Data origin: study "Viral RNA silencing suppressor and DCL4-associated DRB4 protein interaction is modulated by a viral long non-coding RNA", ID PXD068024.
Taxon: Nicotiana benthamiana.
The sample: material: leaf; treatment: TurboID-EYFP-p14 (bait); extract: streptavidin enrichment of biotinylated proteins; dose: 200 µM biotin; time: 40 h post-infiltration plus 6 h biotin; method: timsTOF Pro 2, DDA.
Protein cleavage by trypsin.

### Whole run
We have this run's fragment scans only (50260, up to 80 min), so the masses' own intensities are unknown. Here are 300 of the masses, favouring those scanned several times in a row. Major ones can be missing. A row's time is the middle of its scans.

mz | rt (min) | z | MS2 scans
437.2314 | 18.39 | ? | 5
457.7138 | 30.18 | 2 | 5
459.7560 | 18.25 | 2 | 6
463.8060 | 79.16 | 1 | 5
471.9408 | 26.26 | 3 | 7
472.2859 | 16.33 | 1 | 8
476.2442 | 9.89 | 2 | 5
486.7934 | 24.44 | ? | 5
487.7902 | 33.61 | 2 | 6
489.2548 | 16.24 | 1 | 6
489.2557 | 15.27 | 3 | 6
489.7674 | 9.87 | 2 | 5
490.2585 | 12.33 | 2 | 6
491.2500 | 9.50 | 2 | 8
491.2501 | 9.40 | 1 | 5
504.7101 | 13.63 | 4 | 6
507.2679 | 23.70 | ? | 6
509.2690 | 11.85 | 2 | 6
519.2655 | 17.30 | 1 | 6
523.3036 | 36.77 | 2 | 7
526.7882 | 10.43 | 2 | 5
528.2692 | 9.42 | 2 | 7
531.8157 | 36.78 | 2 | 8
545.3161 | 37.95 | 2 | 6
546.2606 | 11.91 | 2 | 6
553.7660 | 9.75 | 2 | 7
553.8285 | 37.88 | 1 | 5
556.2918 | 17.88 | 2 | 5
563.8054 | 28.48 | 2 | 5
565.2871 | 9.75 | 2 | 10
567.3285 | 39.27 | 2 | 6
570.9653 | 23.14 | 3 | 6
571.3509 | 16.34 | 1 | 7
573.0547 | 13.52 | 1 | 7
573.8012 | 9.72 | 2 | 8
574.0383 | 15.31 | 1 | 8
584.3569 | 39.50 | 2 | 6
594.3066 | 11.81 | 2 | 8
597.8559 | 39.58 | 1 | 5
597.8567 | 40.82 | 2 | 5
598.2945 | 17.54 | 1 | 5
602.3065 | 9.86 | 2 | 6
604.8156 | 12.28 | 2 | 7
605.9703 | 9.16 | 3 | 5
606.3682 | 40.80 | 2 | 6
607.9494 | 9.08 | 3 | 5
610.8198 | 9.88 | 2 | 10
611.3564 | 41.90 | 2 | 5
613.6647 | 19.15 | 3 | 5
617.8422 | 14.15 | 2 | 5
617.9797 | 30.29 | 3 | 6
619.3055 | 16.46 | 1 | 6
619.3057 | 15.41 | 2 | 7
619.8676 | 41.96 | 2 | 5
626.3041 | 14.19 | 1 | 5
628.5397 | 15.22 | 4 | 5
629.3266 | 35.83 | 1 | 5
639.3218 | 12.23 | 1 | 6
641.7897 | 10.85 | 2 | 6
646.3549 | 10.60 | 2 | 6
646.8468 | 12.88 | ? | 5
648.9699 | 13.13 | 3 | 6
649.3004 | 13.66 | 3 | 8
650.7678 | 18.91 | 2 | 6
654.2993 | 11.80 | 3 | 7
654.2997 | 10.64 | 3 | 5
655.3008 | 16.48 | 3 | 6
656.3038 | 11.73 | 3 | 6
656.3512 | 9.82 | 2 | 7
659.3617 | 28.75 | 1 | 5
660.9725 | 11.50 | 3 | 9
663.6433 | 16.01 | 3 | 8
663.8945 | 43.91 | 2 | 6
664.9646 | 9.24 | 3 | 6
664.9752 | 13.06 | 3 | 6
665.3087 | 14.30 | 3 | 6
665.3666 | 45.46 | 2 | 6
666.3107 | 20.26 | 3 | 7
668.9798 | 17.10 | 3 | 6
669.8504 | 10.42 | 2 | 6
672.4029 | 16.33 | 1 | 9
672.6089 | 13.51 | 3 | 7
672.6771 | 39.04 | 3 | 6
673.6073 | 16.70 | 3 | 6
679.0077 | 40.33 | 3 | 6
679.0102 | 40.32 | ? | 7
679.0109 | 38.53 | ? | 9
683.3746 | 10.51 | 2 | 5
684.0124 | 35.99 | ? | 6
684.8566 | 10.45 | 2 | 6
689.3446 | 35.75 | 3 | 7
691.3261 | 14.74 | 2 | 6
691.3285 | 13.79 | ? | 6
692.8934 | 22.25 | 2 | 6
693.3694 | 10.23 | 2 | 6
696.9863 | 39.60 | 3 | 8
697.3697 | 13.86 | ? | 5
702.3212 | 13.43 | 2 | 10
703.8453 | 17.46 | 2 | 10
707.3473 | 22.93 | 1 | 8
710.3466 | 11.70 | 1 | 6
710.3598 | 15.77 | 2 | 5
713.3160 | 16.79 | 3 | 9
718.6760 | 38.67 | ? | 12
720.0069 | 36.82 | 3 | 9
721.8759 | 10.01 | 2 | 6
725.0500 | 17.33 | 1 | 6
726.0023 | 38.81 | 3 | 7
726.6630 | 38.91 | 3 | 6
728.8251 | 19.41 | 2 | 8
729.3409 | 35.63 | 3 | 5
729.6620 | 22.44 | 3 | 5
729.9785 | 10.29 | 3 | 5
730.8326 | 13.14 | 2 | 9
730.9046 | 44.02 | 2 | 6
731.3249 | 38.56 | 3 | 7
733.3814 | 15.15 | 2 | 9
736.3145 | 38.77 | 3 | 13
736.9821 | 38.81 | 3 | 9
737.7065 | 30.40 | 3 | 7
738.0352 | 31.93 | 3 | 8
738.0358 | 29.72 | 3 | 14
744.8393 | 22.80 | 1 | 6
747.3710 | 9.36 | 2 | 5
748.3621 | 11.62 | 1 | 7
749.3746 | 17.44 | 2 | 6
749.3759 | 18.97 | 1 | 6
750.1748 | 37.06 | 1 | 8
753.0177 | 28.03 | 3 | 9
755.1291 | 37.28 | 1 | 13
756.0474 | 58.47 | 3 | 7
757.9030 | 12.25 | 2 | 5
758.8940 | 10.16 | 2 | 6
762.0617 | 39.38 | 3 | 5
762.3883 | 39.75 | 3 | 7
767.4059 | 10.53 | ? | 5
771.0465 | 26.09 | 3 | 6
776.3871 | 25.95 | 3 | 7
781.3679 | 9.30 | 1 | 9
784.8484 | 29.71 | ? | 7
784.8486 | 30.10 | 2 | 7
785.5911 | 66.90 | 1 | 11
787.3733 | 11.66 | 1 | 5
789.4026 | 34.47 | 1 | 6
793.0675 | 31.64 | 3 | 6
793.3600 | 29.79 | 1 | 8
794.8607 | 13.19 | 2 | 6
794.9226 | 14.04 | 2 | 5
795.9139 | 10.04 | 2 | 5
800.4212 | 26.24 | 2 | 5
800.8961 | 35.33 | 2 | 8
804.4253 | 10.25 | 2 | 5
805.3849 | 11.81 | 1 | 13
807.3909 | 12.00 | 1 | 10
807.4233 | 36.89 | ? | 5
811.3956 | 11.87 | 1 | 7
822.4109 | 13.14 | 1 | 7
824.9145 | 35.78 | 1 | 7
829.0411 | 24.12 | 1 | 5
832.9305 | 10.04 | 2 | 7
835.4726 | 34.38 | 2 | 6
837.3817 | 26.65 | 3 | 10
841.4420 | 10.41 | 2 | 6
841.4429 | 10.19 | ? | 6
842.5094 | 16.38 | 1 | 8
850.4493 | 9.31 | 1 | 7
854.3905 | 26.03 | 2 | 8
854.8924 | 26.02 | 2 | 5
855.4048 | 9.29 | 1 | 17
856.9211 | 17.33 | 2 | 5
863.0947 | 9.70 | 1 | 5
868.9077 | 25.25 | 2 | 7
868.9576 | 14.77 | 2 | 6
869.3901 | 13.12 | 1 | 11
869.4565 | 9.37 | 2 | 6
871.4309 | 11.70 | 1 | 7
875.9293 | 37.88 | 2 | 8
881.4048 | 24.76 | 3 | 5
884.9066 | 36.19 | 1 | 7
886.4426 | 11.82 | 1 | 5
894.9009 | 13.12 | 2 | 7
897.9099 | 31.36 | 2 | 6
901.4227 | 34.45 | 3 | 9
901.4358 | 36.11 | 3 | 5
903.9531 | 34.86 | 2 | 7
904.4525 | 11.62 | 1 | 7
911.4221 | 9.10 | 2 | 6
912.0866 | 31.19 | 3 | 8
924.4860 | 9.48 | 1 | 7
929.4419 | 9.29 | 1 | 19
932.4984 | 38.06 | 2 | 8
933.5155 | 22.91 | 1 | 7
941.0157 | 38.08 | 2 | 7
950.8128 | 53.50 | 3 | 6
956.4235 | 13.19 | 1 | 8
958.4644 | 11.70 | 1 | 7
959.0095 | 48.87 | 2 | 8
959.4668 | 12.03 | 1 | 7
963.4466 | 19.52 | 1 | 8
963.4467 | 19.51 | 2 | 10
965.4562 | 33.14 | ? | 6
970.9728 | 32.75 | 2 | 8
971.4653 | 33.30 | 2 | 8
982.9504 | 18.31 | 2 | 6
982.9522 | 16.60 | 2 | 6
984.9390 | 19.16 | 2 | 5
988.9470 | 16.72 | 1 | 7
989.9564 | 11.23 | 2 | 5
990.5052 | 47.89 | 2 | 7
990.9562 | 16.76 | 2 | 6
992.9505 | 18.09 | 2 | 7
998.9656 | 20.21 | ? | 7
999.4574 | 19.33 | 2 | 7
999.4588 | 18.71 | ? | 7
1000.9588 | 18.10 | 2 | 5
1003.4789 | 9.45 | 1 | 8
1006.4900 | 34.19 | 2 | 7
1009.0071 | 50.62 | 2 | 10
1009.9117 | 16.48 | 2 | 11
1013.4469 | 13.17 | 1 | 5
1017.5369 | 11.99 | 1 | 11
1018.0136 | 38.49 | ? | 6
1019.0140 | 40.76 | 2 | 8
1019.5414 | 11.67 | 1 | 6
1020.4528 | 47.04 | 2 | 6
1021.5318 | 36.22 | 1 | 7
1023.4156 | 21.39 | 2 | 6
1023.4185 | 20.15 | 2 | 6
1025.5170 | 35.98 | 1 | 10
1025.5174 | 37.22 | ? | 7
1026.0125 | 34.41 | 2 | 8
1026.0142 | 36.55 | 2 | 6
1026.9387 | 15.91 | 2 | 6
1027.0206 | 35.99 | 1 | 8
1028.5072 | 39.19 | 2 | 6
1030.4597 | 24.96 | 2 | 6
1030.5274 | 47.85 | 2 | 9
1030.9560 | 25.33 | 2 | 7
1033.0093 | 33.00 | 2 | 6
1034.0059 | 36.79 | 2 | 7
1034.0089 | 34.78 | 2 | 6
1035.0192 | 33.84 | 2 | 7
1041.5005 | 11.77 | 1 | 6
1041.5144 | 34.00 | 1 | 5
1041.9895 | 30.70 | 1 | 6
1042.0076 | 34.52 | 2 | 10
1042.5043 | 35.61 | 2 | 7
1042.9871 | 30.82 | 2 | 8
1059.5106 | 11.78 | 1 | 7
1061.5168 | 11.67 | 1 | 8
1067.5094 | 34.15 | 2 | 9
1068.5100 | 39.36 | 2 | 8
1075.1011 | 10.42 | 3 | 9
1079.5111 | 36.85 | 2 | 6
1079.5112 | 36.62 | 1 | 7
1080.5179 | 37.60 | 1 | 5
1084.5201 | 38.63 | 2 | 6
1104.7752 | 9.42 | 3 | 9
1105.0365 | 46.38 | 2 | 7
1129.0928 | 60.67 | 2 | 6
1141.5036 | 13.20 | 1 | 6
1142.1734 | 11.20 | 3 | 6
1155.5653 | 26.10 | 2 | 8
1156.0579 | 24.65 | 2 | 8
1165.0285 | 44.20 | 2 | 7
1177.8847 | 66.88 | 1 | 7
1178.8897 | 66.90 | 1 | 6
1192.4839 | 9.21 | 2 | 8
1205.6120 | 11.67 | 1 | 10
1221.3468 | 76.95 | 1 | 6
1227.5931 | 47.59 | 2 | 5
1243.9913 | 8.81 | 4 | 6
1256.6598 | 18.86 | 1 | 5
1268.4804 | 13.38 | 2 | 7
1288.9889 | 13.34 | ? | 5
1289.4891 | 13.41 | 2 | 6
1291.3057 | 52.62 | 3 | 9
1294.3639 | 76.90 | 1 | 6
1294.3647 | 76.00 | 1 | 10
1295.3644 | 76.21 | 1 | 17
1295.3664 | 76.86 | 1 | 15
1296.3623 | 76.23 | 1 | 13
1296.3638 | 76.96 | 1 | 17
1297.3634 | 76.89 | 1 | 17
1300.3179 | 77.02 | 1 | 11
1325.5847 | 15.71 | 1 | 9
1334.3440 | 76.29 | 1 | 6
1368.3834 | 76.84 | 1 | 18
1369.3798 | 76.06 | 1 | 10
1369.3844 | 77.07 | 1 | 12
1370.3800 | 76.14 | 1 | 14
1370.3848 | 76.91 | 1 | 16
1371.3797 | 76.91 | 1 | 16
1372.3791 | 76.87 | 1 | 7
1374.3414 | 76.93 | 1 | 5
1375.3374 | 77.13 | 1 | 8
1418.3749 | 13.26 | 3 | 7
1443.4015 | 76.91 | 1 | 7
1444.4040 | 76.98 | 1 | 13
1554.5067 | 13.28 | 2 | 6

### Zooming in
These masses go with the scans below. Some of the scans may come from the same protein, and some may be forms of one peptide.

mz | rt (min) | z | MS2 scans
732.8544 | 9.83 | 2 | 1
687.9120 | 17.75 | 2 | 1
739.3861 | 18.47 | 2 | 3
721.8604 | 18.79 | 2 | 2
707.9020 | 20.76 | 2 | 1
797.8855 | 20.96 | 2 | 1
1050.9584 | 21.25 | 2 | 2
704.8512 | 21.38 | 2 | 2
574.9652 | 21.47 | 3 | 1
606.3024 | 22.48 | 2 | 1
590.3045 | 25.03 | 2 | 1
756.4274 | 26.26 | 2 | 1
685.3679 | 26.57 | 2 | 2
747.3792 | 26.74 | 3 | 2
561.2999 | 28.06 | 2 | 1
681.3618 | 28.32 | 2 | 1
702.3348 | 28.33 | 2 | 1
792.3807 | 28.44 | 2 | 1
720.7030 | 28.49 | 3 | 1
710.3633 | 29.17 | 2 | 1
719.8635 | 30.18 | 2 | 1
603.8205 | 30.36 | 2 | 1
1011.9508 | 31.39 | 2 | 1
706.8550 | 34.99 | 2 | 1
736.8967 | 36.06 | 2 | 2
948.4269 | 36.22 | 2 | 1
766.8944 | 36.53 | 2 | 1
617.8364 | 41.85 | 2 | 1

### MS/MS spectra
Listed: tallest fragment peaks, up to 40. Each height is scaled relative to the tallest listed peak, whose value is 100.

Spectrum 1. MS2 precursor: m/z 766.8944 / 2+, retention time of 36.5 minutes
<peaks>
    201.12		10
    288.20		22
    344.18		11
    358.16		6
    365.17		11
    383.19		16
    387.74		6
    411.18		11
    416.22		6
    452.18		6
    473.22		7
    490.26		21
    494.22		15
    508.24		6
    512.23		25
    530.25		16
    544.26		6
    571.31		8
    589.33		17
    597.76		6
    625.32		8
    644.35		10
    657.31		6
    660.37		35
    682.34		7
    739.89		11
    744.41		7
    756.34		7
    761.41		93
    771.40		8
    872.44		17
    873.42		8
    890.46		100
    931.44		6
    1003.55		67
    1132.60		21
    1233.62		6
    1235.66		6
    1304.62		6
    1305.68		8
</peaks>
Matched peaks:
m/z 288.20: y(2)
m/z 490.26: y(4)
m/z 589.33: y(5)
m/z 660.37: y(6)
m/z 761.41: y(7)
m/z 890.46: y(8)
m/z 1003.55: y(9)
m/z 1132.60: y(10)
m/z 1233.62: y(11)
m/z 530.25: b(5)
m/z 873.42: b(8)
m/z 872.44: y(8)-H2O
m/z 383.19: b(4)-H2O
m/z 512.23: b(5)-H2O
m/z 625.32: b(6)-H2O
m/z 201.12: a(2)
m/z 344.18: internal TEI
m/z 473.22: internal TEIE
Best match: EVATEIETAVSDLR, 0.99

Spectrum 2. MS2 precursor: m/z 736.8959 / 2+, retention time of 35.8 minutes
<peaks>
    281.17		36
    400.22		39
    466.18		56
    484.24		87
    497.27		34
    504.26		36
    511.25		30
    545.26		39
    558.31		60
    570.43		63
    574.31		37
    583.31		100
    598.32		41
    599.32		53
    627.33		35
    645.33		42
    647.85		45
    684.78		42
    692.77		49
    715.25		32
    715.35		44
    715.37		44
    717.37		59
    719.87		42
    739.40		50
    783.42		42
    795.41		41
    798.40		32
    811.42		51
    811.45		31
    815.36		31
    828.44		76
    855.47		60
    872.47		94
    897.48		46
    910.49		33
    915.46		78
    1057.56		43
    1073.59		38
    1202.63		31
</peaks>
Matched peaks:
m/z 558.31: y(5)
m/z 872.47: y(8)
m/z 715.37: b(7)
m/z 828.44: b(8)
m/z 627.33: y(6)-H2O
m/z 484.24: b(5)-H2O
m/z 583.31: b(6)-H2O
m/z 811.42: b(8)-NH3
m/z 897.48: b(9)-H2O
Best match: AVETTVNISPIETV, 0.90

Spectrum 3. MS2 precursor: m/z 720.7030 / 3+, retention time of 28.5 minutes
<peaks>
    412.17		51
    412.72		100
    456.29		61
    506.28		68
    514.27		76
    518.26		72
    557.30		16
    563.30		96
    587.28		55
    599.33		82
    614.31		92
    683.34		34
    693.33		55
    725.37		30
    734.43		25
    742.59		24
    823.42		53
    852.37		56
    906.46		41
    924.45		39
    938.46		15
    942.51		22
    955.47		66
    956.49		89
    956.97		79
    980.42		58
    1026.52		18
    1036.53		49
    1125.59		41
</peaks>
Matched peaks:
m/z 823.42: y(6)
m/z 938.46: y(7)
m/z 518.26: y(8)^2+
m/z 955.47: y(16)^2+
m/z 734.43: b(7)
m/z 1026.52: b(9)
m/z 1125.59: b(10)
m/z 563.30: b(10)^2+
m/z 693.33: y(5)-NH3
Best match: HLPVSTVYEVPDLEDKYR, 0.90

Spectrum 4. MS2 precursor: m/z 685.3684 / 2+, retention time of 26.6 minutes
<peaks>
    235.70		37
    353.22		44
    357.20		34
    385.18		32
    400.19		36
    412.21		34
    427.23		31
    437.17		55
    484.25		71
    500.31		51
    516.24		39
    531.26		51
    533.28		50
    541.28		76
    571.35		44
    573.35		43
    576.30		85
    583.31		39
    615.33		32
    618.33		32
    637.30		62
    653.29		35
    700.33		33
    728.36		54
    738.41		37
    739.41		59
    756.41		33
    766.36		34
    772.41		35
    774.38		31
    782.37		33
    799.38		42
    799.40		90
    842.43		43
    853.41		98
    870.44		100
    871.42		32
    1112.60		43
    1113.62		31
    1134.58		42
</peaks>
Matched peaks:
m/z 500.31: y(5)
m/z 571.35: y(6)
m/z 756.41: y(8)
m/z 728.36: b(7)
m/z 799.40: b(8)
m/z 870.44: b(9)
m/z 738.41: y(8)-H2O
m/z 739.41: y(8)-NH3
m/z 782.37: b(8)-NH3
m/z 853.41: b(9)-NH3
m/z 1134.58: b(12)-NH3
m/z 353.22: internal AAPI
Best match: AVENTVNAAPIATV, 0.90

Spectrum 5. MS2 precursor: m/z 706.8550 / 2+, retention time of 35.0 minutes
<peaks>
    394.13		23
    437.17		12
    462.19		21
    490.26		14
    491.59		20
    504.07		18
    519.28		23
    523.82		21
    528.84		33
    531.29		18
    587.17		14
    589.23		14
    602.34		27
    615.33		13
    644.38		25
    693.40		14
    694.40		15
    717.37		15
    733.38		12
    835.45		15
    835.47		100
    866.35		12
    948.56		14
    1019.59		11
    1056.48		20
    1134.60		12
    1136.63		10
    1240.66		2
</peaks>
Matched peaks:
m/z 693.40: y(6)
m/z 835.47: y(8)
m/z 948.56: y(9)
m/z 1019.59: y(10)
m/z 394.13: b(3)
Best match: YDDALAAFQLASK, 0.90

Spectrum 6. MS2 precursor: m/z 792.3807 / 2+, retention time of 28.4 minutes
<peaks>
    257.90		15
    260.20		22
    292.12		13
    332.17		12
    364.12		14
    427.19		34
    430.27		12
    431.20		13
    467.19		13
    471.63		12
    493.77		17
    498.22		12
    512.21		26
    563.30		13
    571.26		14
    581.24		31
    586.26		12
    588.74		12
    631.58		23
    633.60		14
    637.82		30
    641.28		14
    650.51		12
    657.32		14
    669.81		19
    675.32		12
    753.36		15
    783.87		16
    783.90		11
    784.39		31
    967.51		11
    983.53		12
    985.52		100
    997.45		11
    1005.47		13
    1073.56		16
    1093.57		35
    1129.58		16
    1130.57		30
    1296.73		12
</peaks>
Matched peaks:
m/z 260.20: y(2)
m/z 985.52: y(9)
m/z 1129.58: y(11)
m/z 675.32: y(13)^2+
m/z 292.12: b(3)
m/z 512.21: b(5)
m/z 967.51: y(9)-H2O
m/z 637.82: y(12)-H2O^2+
m/z 581.24: b(6)-H2O
m/z 783.87: precursor-NH3^2+
Best match: AYGYGSPEDEIAALK, 0.90

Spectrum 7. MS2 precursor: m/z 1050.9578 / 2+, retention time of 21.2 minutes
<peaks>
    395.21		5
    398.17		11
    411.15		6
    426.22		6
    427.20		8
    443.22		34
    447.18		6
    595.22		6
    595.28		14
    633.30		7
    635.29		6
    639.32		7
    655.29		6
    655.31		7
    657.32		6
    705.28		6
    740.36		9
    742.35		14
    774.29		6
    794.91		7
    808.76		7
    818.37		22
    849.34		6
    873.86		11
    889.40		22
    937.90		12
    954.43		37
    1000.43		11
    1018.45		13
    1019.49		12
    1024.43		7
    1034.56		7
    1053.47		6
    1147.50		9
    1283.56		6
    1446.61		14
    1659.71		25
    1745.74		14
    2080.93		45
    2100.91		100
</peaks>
Matched peaks:
m/z 395.21: y(3)
m/z 595.28: y(5)
m/z 742.35: y(6)
m/z 954.43: y(8)
m/z 1283.56: y(11)
m/z 1446.61: y(12)
m/z 1745.74: y(15)
m/z 443.22: b(4)
m/z 655.31: b(6)
m/z 818.37: b(7)
m/z 889.40: b(8)
m/z 1018.45: b(9)
m/z 1147.50: b(10)
m/z 1000.43: b(9)-H2O
m/z 2100.91: precursor
m/z 705.28: internal PDYAEE
Best match: VQQSPDYAEEPDFEAGYR, 0.99

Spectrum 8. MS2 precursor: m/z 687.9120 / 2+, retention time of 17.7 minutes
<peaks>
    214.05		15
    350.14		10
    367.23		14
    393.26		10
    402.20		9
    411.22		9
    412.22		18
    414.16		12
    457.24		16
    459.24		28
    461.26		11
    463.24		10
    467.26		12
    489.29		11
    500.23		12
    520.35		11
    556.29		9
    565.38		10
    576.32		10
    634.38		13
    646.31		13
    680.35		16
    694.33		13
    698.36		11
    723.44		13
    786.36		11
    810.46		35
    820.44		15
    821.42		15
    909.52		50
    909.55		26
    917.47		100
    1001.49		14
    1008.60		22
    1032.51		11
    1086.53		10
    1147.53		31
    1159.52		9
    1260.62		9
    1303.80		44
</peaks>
Matched peaks:
m/z 810.46: y(7)
m/z 909.52: y(8)
m/z 1008.60: y(9)
m/z 1303.80: y(12)
m/z 367.23: b(4)
m/z 565.38: b(6)
m/z 634.38: b(7)-H2O
Best match: APVVVVSHQAVLR, 0.90

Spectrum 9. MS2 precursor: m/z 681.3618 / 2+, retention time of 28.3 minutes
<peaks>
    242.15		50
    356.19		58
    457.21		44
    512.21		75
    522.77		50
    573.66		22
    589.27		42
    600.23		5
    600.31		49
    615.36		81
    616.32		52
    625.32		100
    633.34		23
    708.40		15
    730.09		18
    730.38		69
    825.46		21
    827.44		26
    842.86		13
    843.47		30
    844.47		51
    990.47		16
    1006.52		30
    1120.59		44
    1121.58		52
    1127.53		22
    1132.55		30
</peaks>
Matched peaks:
m/z 615.36: y(5)
m/z 730.38: y(6)
m/z 843.47: y(7)
m/z 1006.52: y(8)
m/z 242.15: b(2)
m/z 356.19: b(3)
m/z 825.46: y(7)-H2O
Best match: LQNYIDVLNNR, 0.99

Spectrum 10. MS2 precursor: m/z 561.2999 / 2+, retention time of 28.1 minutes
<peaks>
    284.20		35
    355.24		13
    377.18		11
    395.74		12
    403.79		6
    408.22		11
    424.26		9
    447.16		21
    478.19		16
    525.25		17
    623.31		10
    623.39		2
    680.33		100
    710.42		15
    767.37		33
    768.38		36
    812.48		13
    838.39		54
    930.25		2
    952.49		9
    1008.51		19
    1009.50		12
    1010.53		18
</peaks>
Matched peaks:
m/z 377.18: y(3)
m/z 623.31: y(5)
m/z 680.33: y(6)
m/z 767.37: y(7)
m/z 838.39: y(8)
m/z 1008.51: y(10)
m/z 284.20: b(3)
m/z 355.24: b(4)
m/z 424.26: b(5)-H2O
Best match: LGLASGVFDSR, 0.99

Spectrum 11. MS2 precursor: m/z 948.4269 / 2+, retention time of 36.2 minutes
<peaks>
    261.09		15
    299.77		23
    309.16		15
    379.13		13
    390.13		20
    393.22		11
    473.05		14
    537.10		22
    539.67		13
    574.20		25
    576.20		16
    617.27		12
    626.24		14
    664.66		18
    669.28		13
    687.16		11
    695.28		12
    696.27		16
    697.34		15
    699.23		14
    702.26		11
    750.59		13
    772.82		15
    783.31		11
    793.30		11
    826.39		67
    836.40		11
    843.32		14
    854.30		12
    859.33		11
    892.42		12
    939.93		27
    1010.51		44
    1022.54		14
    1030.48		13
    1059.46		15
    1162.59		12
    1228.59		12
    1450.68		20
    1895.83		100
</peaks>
Matched peaks:
m/z 697.34: y(7)
m/z 826.39: y(8)
m/z 1010.51: y(10)
m/z 261.09: b(2)
m/z 390.13: b(3)
m/z 576.20: b(5)
m/z 1895.83: precursor
Best match: MEEGEFYAIETFGSTGK, 0.90

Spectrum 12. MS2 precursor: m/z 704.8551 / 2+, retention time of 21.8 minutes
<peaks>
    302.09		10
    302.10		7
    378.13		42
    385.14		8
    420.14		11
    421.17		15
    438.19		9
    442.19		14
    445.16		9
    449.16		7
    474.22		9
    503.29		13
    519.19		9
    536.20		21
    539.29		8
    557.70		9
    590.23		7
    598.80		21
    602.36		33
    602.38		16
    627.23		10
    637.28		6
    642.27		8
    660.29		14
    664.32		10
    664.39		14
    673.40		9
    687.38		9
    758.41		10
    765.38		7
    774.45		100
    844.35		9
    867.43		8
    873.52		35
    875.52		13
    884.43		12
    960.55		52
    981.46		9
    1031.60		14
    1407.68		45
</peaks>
Matched peaks:
m/z 503.29: y(4)
m/z 602.36: y(5)
m/z 673.40: y(6)
m/z 774.45: y(7)
m/z 873.52: y(8)
m/z 960.55: y(9)
m/z 1031.60: y(10)
m/z 378.13: b(3)
m/z 449.16: b(4)
m/z 536.20: b(5)
m/z 421.17: a(4)
m/z 302.10: internal DDA
Best match: FDDASVTAVTINR, 0.99

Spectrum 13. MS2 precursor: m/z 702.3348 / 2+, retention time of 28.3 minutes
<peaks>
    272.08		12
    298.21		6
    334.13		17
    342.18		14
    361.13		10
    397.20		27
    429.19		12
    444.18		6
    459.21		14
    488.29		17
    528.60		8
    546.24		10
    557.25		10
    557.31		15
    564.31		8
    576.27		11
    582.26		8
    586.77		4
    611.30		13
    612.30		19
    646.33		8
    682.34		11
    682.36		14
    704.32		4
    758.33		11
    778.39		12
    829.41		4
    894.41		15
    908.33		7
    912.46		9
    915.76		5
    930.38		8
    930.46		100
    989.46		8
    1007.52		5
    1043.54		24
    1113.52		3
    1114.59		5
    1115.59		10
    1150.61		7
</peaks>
Matched peaks:
m/z 611.30: y(5)
m/z 682.34: y(6)
m/z 829.41: y(7)
m/z 930.46: y(8)
m/z 1043.54: y(9)
m/z 1114.59: y(10)
m/z 361.13: b(4)
m/z 912.46: y(8)-H2O
m/z 272.08: b(3)-H2O
m/z 557.25: b(6)-H2O
m/z 704.32: b(7)-H2O
m/z 989.46: b(10)-H2O
Best match: SSDALTFADVYSK, 0.99

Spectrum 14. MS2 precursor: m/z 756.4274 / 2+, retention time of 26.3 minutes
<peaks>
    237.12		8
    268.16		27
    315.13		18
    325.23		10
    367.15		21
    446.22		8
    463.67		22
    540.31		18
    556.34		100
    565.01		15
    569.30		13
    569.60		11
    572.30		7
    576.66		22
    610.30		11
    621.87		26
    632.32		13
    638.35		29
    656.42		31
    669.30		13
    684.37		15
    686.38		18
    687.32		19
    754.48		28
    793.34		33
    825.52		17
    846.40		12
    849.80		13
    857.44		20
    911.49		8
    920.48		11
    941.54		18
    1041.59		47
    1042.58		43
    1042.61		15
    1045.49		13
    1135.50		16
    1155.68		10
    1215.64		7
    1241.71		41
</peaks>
Matched peaks:
m/z 556.34: y(5)
m/z 754.48: y(7)
m/z 825.52: y(8)
m/z 1041.59: y(10)
m/z 1241.71: y(12)
m/z 572.30: b(6)
m/z 687.32: b(7)
m/z 857.44: b(9)
Best match: AAQSLTDAVVPIAQK, 0.99

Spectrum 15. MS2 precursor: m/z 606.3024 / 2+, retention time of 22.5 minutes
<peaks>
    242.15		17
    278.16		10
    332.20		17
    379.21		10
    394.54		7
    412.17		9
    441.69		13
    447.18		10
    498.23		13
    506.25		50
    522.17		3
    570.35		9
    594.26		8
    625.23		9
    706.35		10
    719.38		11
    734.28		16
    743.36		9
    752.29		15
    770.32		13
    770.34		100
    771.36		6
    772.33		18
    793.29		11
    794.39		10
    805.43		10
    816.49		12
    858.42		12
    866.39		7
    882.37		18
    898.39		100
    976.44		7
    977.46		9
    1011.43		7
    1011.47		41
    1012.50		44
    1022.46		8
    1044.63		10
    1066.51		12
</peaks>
Matched peaks:
m/z 278.16: y(2)
m/z 770.34: y(6)
m/z 898.39: y(7)
m/z 1011.47: y(8)
m/z 506.25: y(8)^2+
Best match: TVLQYDDVMK, 0.65; other, 0.35

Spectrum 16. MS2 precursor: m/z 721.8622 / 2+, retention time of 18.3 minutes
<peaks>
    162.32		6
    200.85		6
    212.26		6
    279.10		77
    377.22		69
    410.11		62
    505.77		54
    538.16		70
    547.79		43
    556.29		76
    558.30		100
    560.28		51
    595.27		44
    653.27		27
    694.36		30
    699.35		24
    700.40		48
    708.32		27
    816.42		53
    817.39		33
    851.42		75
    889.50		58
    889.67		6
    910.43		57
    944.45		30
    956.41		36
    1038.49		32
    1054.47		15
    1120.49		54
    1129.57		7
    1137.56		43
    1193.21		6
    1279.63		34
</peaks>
Matched peaks: no assignments
Best match: unidentified

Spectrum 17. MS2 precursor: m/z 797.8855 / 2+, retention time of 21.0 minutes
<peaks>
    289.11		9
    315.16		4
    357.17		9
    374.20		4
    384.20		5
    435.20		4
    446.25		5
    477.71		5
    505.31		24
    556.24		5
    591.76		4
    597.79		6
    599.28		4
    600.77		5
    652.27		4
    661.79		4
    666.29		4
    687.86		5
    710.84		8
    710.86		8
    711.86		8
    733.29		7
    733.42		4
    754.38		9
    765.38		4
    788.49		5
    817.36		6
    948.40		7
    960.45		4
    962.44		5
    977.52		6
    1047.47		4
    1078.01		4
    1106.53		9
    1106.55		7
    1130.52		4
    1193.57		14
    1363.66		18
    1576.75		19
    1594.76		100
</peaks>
Matched peaks:
m/z 505.31: y(4)
m/z 733.42: y(6)
m/z 1106.53: y(9)
m/z 1193.57: y(10)
m/z 1363.66: y(12)
m/z 710.84: y(13)^2+
m/z 289.11: b(4)
m/z 733.29: b(8)
m/z 600.77: b(12)-H2O^2+
m/z 666.29: b(13)-H2O^2+
m/z 1594.76: precursor
Best match: SSGGLSEDEIDKMVK, 0.99

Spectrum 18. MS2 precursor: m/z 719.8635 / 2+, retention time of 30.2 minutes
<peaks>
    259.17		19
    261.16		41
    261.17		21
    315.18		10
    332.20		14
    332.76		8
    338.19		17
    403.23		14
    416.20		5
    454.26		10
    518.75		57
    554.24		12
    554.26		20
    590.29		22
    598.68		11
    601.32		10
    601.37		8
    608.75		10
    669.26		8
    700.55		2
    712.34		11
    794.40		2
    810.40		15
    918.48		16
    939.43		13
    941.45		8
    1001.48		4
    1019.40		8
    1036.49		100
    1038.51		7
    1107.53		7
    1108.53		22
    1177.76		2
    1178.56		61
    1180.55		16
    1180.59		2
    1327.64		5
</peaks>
Matched peaks:
m/z 338.19: y(2)
m/z 810.40: y(6)
m/z 939.43: y(7)
m/z 1036.49: y(8)
m/z 518.75: y(8)^2+
m/z 1107.53: y(9)
m/z 554.26: y(9)^2+
m/z 1178.56: y(10)
m/z 261.16: b(2)
m/z 332.20: b(3)
m/z 403.23: b(4)
Best match: LFAAPETLEEYR, 0.99

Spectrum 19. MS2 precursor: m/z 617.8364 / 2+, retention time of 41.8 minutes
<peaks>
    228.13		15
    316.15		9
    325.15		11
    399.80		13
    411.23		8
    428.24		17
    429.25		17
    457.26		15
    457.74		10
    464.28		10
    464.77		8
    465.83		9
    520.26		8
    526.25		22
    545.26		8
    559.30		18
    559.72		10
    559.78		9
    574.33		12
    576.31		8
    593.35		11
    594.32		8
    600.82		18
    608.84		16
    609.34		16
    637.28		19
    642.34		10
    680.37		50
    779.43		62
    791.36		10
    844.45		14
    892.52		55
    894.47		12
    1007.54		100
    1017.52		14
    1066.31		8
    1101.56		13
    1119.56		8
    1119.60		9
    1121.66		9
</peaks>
Matched peaks:
m/z 464.28: y(4)
m/z 680.37: y(6)
m/z 779.43: y(7)
m/z 892.52: y(8)
m/z 1007.54: y(9)
m/z 228.13: b(2)
m/z 642.34: b(6)
m/z 576.31: y(5)-NH3
m/z 559.30: y(10)-H2O^2+
m/z 559.78: y(10)-NH3^2+
m/z 325.15: b(3)-H2O
m/z 608.84: precursor-H2O^2+
m/z 609.34: precursor-NH3^2+
Best match: VQDIVSEIFGK, 0.99

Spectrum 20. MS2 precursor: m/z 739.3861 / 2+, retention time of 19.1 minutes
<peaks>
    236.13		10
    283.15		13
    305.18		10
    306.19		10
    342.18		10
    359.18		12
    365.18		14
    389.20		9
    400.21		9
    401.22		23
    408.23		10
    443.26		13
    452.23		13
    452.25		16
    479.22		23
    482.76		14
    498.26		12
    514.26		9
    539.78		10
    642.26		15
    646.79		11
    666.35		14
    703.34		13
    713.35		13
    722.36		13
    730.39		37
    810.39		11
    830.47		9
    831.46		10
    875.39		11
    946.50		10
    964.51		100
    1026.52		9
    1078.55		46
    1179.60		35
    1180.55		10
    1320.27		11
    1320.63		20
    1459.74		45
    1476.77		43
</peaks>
Matched peaks:
m/z 305.18: y(3)
m/z 452.25: y(4)
m/z 964.51: y(9)
m/z 482.76: y(9)^2+
m/z 1078.55: y(10)
m/z 539.78: y(10)^2+
m/z 1179.60: y(11)
m/z 400.21: b(4)
m/z 514.26: b(5)
m/z 1026.52: b(10)
m/z 946.50: y(9)-H2O
m/z 666.35: y(13)-H2O^2+
m/z 730.39: precursor-H2O^2+
Best match: QAVTNPTNTVFGTK, 0.90

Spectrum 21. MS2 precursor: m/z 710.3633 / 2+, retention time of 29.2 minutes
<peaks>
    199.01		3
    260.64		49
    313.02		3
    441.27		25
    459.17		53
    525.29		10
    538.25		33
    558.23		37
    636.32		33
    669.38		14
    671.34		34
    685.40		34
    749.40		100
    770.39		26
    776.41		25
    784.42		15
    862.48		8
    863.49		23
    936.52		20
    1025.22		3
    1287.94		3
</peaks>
Matched peaks:
m/z 636.32: y(6)
m/z 749.40: y(7)
m/z 862.48: y(8)
m/z 459.17: b(4)
m/z 558.23: b(5)
m/z 784.42: b(7)
m/z 685.40: y(7)-CH4SO
Best match: DVDEVLLVGGM[Oxidation]TR, 0.90

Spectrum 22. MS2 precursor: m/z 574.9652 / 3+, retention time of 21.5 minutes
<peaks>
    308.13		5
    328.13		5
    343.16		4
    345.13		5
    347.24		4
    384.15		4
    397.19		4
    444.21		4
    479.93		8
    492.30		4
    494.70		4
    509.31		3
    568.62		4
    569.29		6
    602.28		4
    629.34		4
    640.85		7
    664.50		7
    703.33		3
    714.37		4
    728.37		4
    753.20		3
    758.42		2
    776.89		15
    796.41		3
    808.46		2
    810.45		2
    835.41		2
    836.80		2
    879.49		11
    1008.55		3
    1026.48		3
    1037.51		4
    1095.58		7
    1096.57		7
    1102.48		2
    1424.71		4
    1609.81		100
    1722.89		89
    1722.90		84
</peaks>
Matched peaks:
m/z 509.31: y(4)
m/z 808.46: y(7)
m/z 879.49: y(8)
m/z 1008.55: y(9)
m/z 1095.58: y(10)
m/z 776.89: y(15)^2+
m/z 1609.81: y(16)
m/z 343.16: b(4)
m/z 444.21: b(5)
m/z 796.41: y(16)-H2O^2+
m/z 569.29: precursor-NH3^3+
m/z 1722.89: precursor
Best match: IGGDTAISEAGELYAKK, 0.99

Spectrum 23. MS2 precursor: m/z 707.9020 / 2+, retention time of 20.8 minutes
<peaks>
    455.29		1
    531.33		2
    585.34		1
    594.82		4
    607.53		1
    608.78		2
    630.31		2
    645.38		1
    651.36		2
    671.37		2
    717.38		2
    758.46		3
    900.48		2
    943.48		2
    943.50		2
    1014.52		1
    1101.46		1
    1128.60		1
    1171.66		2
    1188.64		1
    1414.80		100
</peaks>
Matched peaks:
m/z 531.33: y(4)
m/z 645.38: y(5)
m/z 758.46: y(6)
m/z 1188.64: y(10)
m/z 594.82: y(10)^2+
m/z 651.36: y(11)^2+
m/z 455.29: b(4)
m/z 943.50: y(8)-NH3
m/z 1414.80: precursor
Best match: LLVESDINSIRR, 0.90

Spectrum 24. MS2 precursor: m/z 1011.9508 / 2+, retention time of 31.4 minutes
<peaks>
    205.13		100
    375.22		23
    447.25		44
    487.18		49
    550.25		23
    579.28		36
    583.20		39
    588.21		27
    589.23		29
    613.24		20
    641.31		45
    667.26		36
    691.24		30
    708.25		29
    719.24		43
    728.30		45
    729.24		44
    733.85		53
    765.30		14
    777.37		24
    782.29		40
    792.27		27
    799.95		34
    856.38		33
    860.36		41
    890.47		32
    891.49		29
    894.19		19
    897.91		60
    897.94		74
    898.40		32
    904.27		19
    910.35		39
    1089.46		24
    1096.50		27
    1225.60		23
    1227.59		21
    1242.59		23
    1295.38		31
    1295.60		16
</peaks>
Matched peaks: no assignments
Best match: not identified

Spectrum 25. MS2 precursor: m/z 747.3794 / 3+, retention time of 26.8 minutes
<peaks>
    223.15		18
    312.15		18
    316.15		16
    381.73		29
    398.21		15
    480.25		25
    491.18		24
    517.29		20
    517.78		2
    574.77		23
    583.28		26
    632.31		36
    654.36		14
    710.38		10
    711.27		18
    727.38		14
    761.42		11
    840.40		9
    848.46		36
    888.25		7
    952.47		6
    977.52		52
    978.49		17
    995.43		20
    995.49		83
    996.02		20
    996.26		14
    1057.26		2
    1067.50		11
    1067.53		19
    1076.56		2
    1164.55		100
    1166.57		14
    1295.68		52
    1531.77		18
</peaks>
Matched peaks:
m/z 952.47: y(7)
m/z 1067.50: y(8)
m/z 1164.55: y(9)
m/z 632.31: y(10)^2+
m/z 995.49: y(17)^2+
m/z 761.42: b(7)
m/z 848.46: b(8)
m/z 977.52: b(9)
m/z 1076.56: b(10)
m/z 480.25: b(9)-H2O^2+
m/z 223.15: a(2)
m/z 312.15: internal VPD
m/z 316.15: internal SEV
Best match: HLPVSNISEVPDLEDEYRK, 0.90

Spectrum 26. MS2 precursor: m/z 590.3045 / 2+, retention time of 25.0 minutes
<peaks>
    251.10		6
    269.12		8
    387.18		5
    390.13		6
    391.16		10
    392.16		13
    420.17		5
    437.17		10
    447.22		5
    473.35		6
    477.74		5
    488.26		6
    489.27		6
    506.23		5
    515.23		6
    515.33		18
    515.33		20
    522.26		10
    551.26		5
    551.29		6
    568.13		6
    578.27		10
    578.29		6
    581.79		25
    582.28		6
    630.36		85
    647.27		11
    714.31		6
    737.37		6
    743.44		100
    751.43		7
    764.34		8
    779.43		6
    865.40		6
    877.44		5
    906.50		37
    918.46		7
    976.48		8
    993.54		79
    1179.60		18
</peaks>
Matched peaks:
m/z 515.33: y(4)
m/z 630.36: y(5)
m/z 743.44: y(6)
m/z 906.50: y(7)
m/z 993.54: y(8)
m/z 437.17: b(4)
m/z 764.34: b(7)
m/z 877.44: b(8)
m/z 488.26: y(8)-H2O^2+
m/z 647.27: b(6)-H2O
m/z 581.79: precursor-NH3^2+
m/z 1179.60: precursor
Best match: GESYLDVIQR, 0.99

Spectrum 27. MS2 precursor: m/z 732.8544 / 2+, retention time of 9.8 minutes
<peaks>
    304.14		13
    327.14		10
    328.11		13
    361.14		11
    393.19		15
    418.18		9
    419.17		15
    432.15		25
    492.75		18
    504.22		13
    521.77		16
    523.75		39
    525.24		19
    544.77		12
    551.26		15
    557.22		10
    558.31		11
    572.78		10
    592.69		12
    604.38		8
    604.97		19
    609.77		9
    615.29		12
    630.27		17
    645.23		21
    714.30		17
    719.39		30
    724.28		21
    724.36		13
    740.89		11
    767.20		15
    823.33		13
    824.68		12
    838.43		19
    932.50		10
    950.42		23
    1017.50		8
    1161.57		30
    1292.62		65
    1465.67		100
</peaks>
Matched peaks:
m/z 604.38: y(5)
m/z 719.39: y(6)
m/z 932.50: y(8)
m/z 1161.57: y(11)
m/z 1292.62: y(12)
m/z 418.18: b(5)
m/z 572.78: y(11)-NH3^2+
Best match: TAMGGDNVDEIKSK, 0.90

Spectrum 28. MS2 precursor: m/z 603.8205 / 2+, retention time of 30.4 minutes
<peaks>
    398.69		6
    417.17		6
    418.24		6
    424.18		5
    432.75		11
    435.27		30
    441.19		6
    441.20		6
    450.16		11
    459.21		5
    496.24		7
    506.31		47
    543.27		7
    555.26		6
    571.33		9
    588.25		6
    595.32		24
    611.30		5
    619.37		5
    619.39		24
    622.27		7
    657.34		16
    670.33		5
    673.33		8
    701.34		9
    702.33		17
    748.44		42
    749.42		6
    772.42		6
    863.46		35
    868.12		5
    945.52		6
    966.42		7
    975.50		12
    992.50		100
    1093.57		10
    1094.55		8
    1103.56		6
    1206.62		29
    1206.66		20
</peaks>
Matched peaks:
m/z 435.27: y(3)
m/z 506.31: y(4)
m/z 619.39: y(5)
m/z 748.44: y(6)
m/z 863.46: y(7)
m/z 992.50: y(8)
m/z 1093.57: y(9)
m/z 459.21: b(4)
m/z 588.25: b(5)
m/z 701.34: b(6)
m/z 418.24: y(3)-NH3
m/z 441.20: b(4)-H2O
Best match: LTEDEIAFIR, 0.99

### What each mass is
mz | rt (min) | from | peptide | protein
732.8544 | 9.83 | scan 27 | TAMGGDNVDEIKSK | Heat shock 70 kDa protein, mitochondrial-like (A0A1U7VNH8)
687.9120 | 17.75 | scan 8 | APVVVVSHQAVLR | 6-phosphofructo-2-kinase/fructose-2, 6-bisphosphatase-like (A0A1U7X715)
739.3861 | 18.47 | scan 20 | QAVTNPTNTVFGTK | Heat shock 70 kDa protein, mitochondrial-like (A0A1U7VNH8)
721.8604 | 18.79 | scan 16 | no label | -
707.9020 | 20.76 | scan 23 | LLVESDINSIRR | -
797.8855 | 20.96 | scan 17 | SSGGLSEDEIDKMVK | Heat shock 70 kDa protein, mitochondrial-like (A0A1U7VNH8)
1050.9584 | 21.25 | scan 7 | VQQSPDYAEEPDFEAGYR | 6-phosphofructo-2-kinase/fructose-2, 6-bisphosphatase-like (A0A1U7X715)
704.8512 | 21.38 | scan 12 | FDDASVTAVTINR | Ubiquitin carboxyl-terminal hydrolase (A0A1U7XQR3)
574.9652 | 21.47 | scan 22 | IGGDTAISEAGELYAKK | 6-phosphofructo-2-kinase/fructose-2, 6-bisphosphatase-like (A0A1U7X715)
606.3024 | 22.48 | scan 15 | TVLQYDDVMK (uncertain) | Methionine aminopeptidase 2 (A0A1U7YCS0), if the peptide is right
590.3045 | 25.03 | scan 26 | GESYLDVIQR | 6-phosphofructo-2-kinase/fructose-2, 6-bisphosphatase-like (A0A1U7X715)
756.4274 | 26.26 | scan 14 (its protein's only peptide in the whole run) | AAQSLTDAVVPIAQK | poly(A)-specific ribonuclease (A0A1U7X1L9) (rests on one peptide)
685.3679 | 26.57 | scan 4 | AVENTVNAAPIATV | a variant or close relative of aminocyclopropanecarboxylate oxidase (A0A1U7XJ49)
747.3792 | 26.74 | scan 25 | HLPVSNISEVPDLEDEYRK | a variant or close relative of aminocyclopropanecarboxylate oxidase (A0A1U7XJ49)
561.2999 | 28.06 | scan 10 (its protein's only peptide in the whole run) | LGLASGVFDSR | Protein-tyrosine-phosphatase MKP1 (A0A1S4AQ66) (rests on one peptide)
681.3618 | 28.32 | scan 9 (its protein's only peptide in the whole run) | LQNYIDVLNNR | Serine/threonine-protein kinase ATG1 isoform X1 (A0A1U7Y2C5) (rests on one peptide)
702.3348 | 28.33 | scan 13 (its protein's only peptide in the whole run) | SSDALTFADVYSK | Gamma-tubulin complex component 3 (A0A1U7VCZ0) (rests on one peptide)
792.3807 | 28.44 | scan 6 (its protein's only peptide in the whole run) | AYGYGSPEDEIAALK | Uncharacterized protein LOC104233189 isoform X1 (A0A1U7XD06) (rests on one peptide)
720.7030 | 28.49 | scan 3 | HLPVSTVYEVPDLEDKYR | aminocyclopropanecarboxylate oxidase (A0A1U7XJ49)
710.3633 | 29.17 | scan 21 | DVDEVLLVGGM[Oxidation]TR | Heat shock 70 kDa protein, mitochondrial-like (A0A1U7VNH8)
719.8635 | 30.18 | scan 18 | LFAAPETLEEYR | Ubiquitin carboxyl-terminal hydrolase (A0A1U7XQR3)
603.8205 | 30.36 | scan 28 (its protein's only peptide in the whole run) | LTEDEIAFIR | Nicotinate phosphoribosyltransferase (A0A1U7VKE2) (rests on one peptide)
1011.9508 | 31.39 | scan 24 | no label | -
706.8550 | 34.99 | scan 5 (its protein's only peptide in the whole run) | YDDALAAFQLASK | RNA polymerase II-associated protein 3 isoform X1 (A0A1U7WHW4) (rests on one peptide)
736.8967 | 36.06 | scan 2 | AVETTVNISPIETV | aminocyclopropanecarboxylate oxidase (A0A1U7XJ49)
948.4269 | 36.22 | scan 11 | MEEGEFYAIETFGSTGK | Methionine aminopeptidase 2 (A0A1U7YCS0)
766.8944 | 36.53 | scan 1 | EVATEIETAVSDLR | Heat shock 70 kDa protein, mitochondrial-like (A0A1U7VNH8)
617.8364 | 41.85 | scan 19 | VQDIVSEIFGK | Heat shock 70 kDa protein, mitochondrial-like (A0A1U7VNH8)

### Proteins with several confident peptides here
- Scans 1, 17, 19, 20, 21 and 27: 6 peptides of Heat shock 70 kDa protein, mitochondrial-like (LOC104220313, A0A1U7VNH8, Nicotiana sylvestris). These scans cover residues 112-125, 382-394, 398-408, 552-566 and 609-636 of its 681 residues.
- Scans 2, 3, 4 and 25: 4 peptides of aminocyclopropanecarboxylate oxidase (LOC104238280, A0A1U7XJ49, Nicotiana sylvestris) or of its close relatives.
- Scans 7, 8, 22 and 26: 4 peptides of 6-phosphofructo-2-kinase/fructose-2, 6-bisphosphatase-like (LOC104231387, A0A1U7X715, Nicotiana sylvestris). These scans cover residues 477-494, 572-588, 670-679 and 692-704 of its 746 residues.
- Scans 12 and 18: 2 peptides of Ubiquitin carboxyl-terminal hydrolase (LOC104236573, A0A1U7XQR3, Nicotiana sylvestris). These scans cover residues 398-409 and 509-521 of its 535 residues.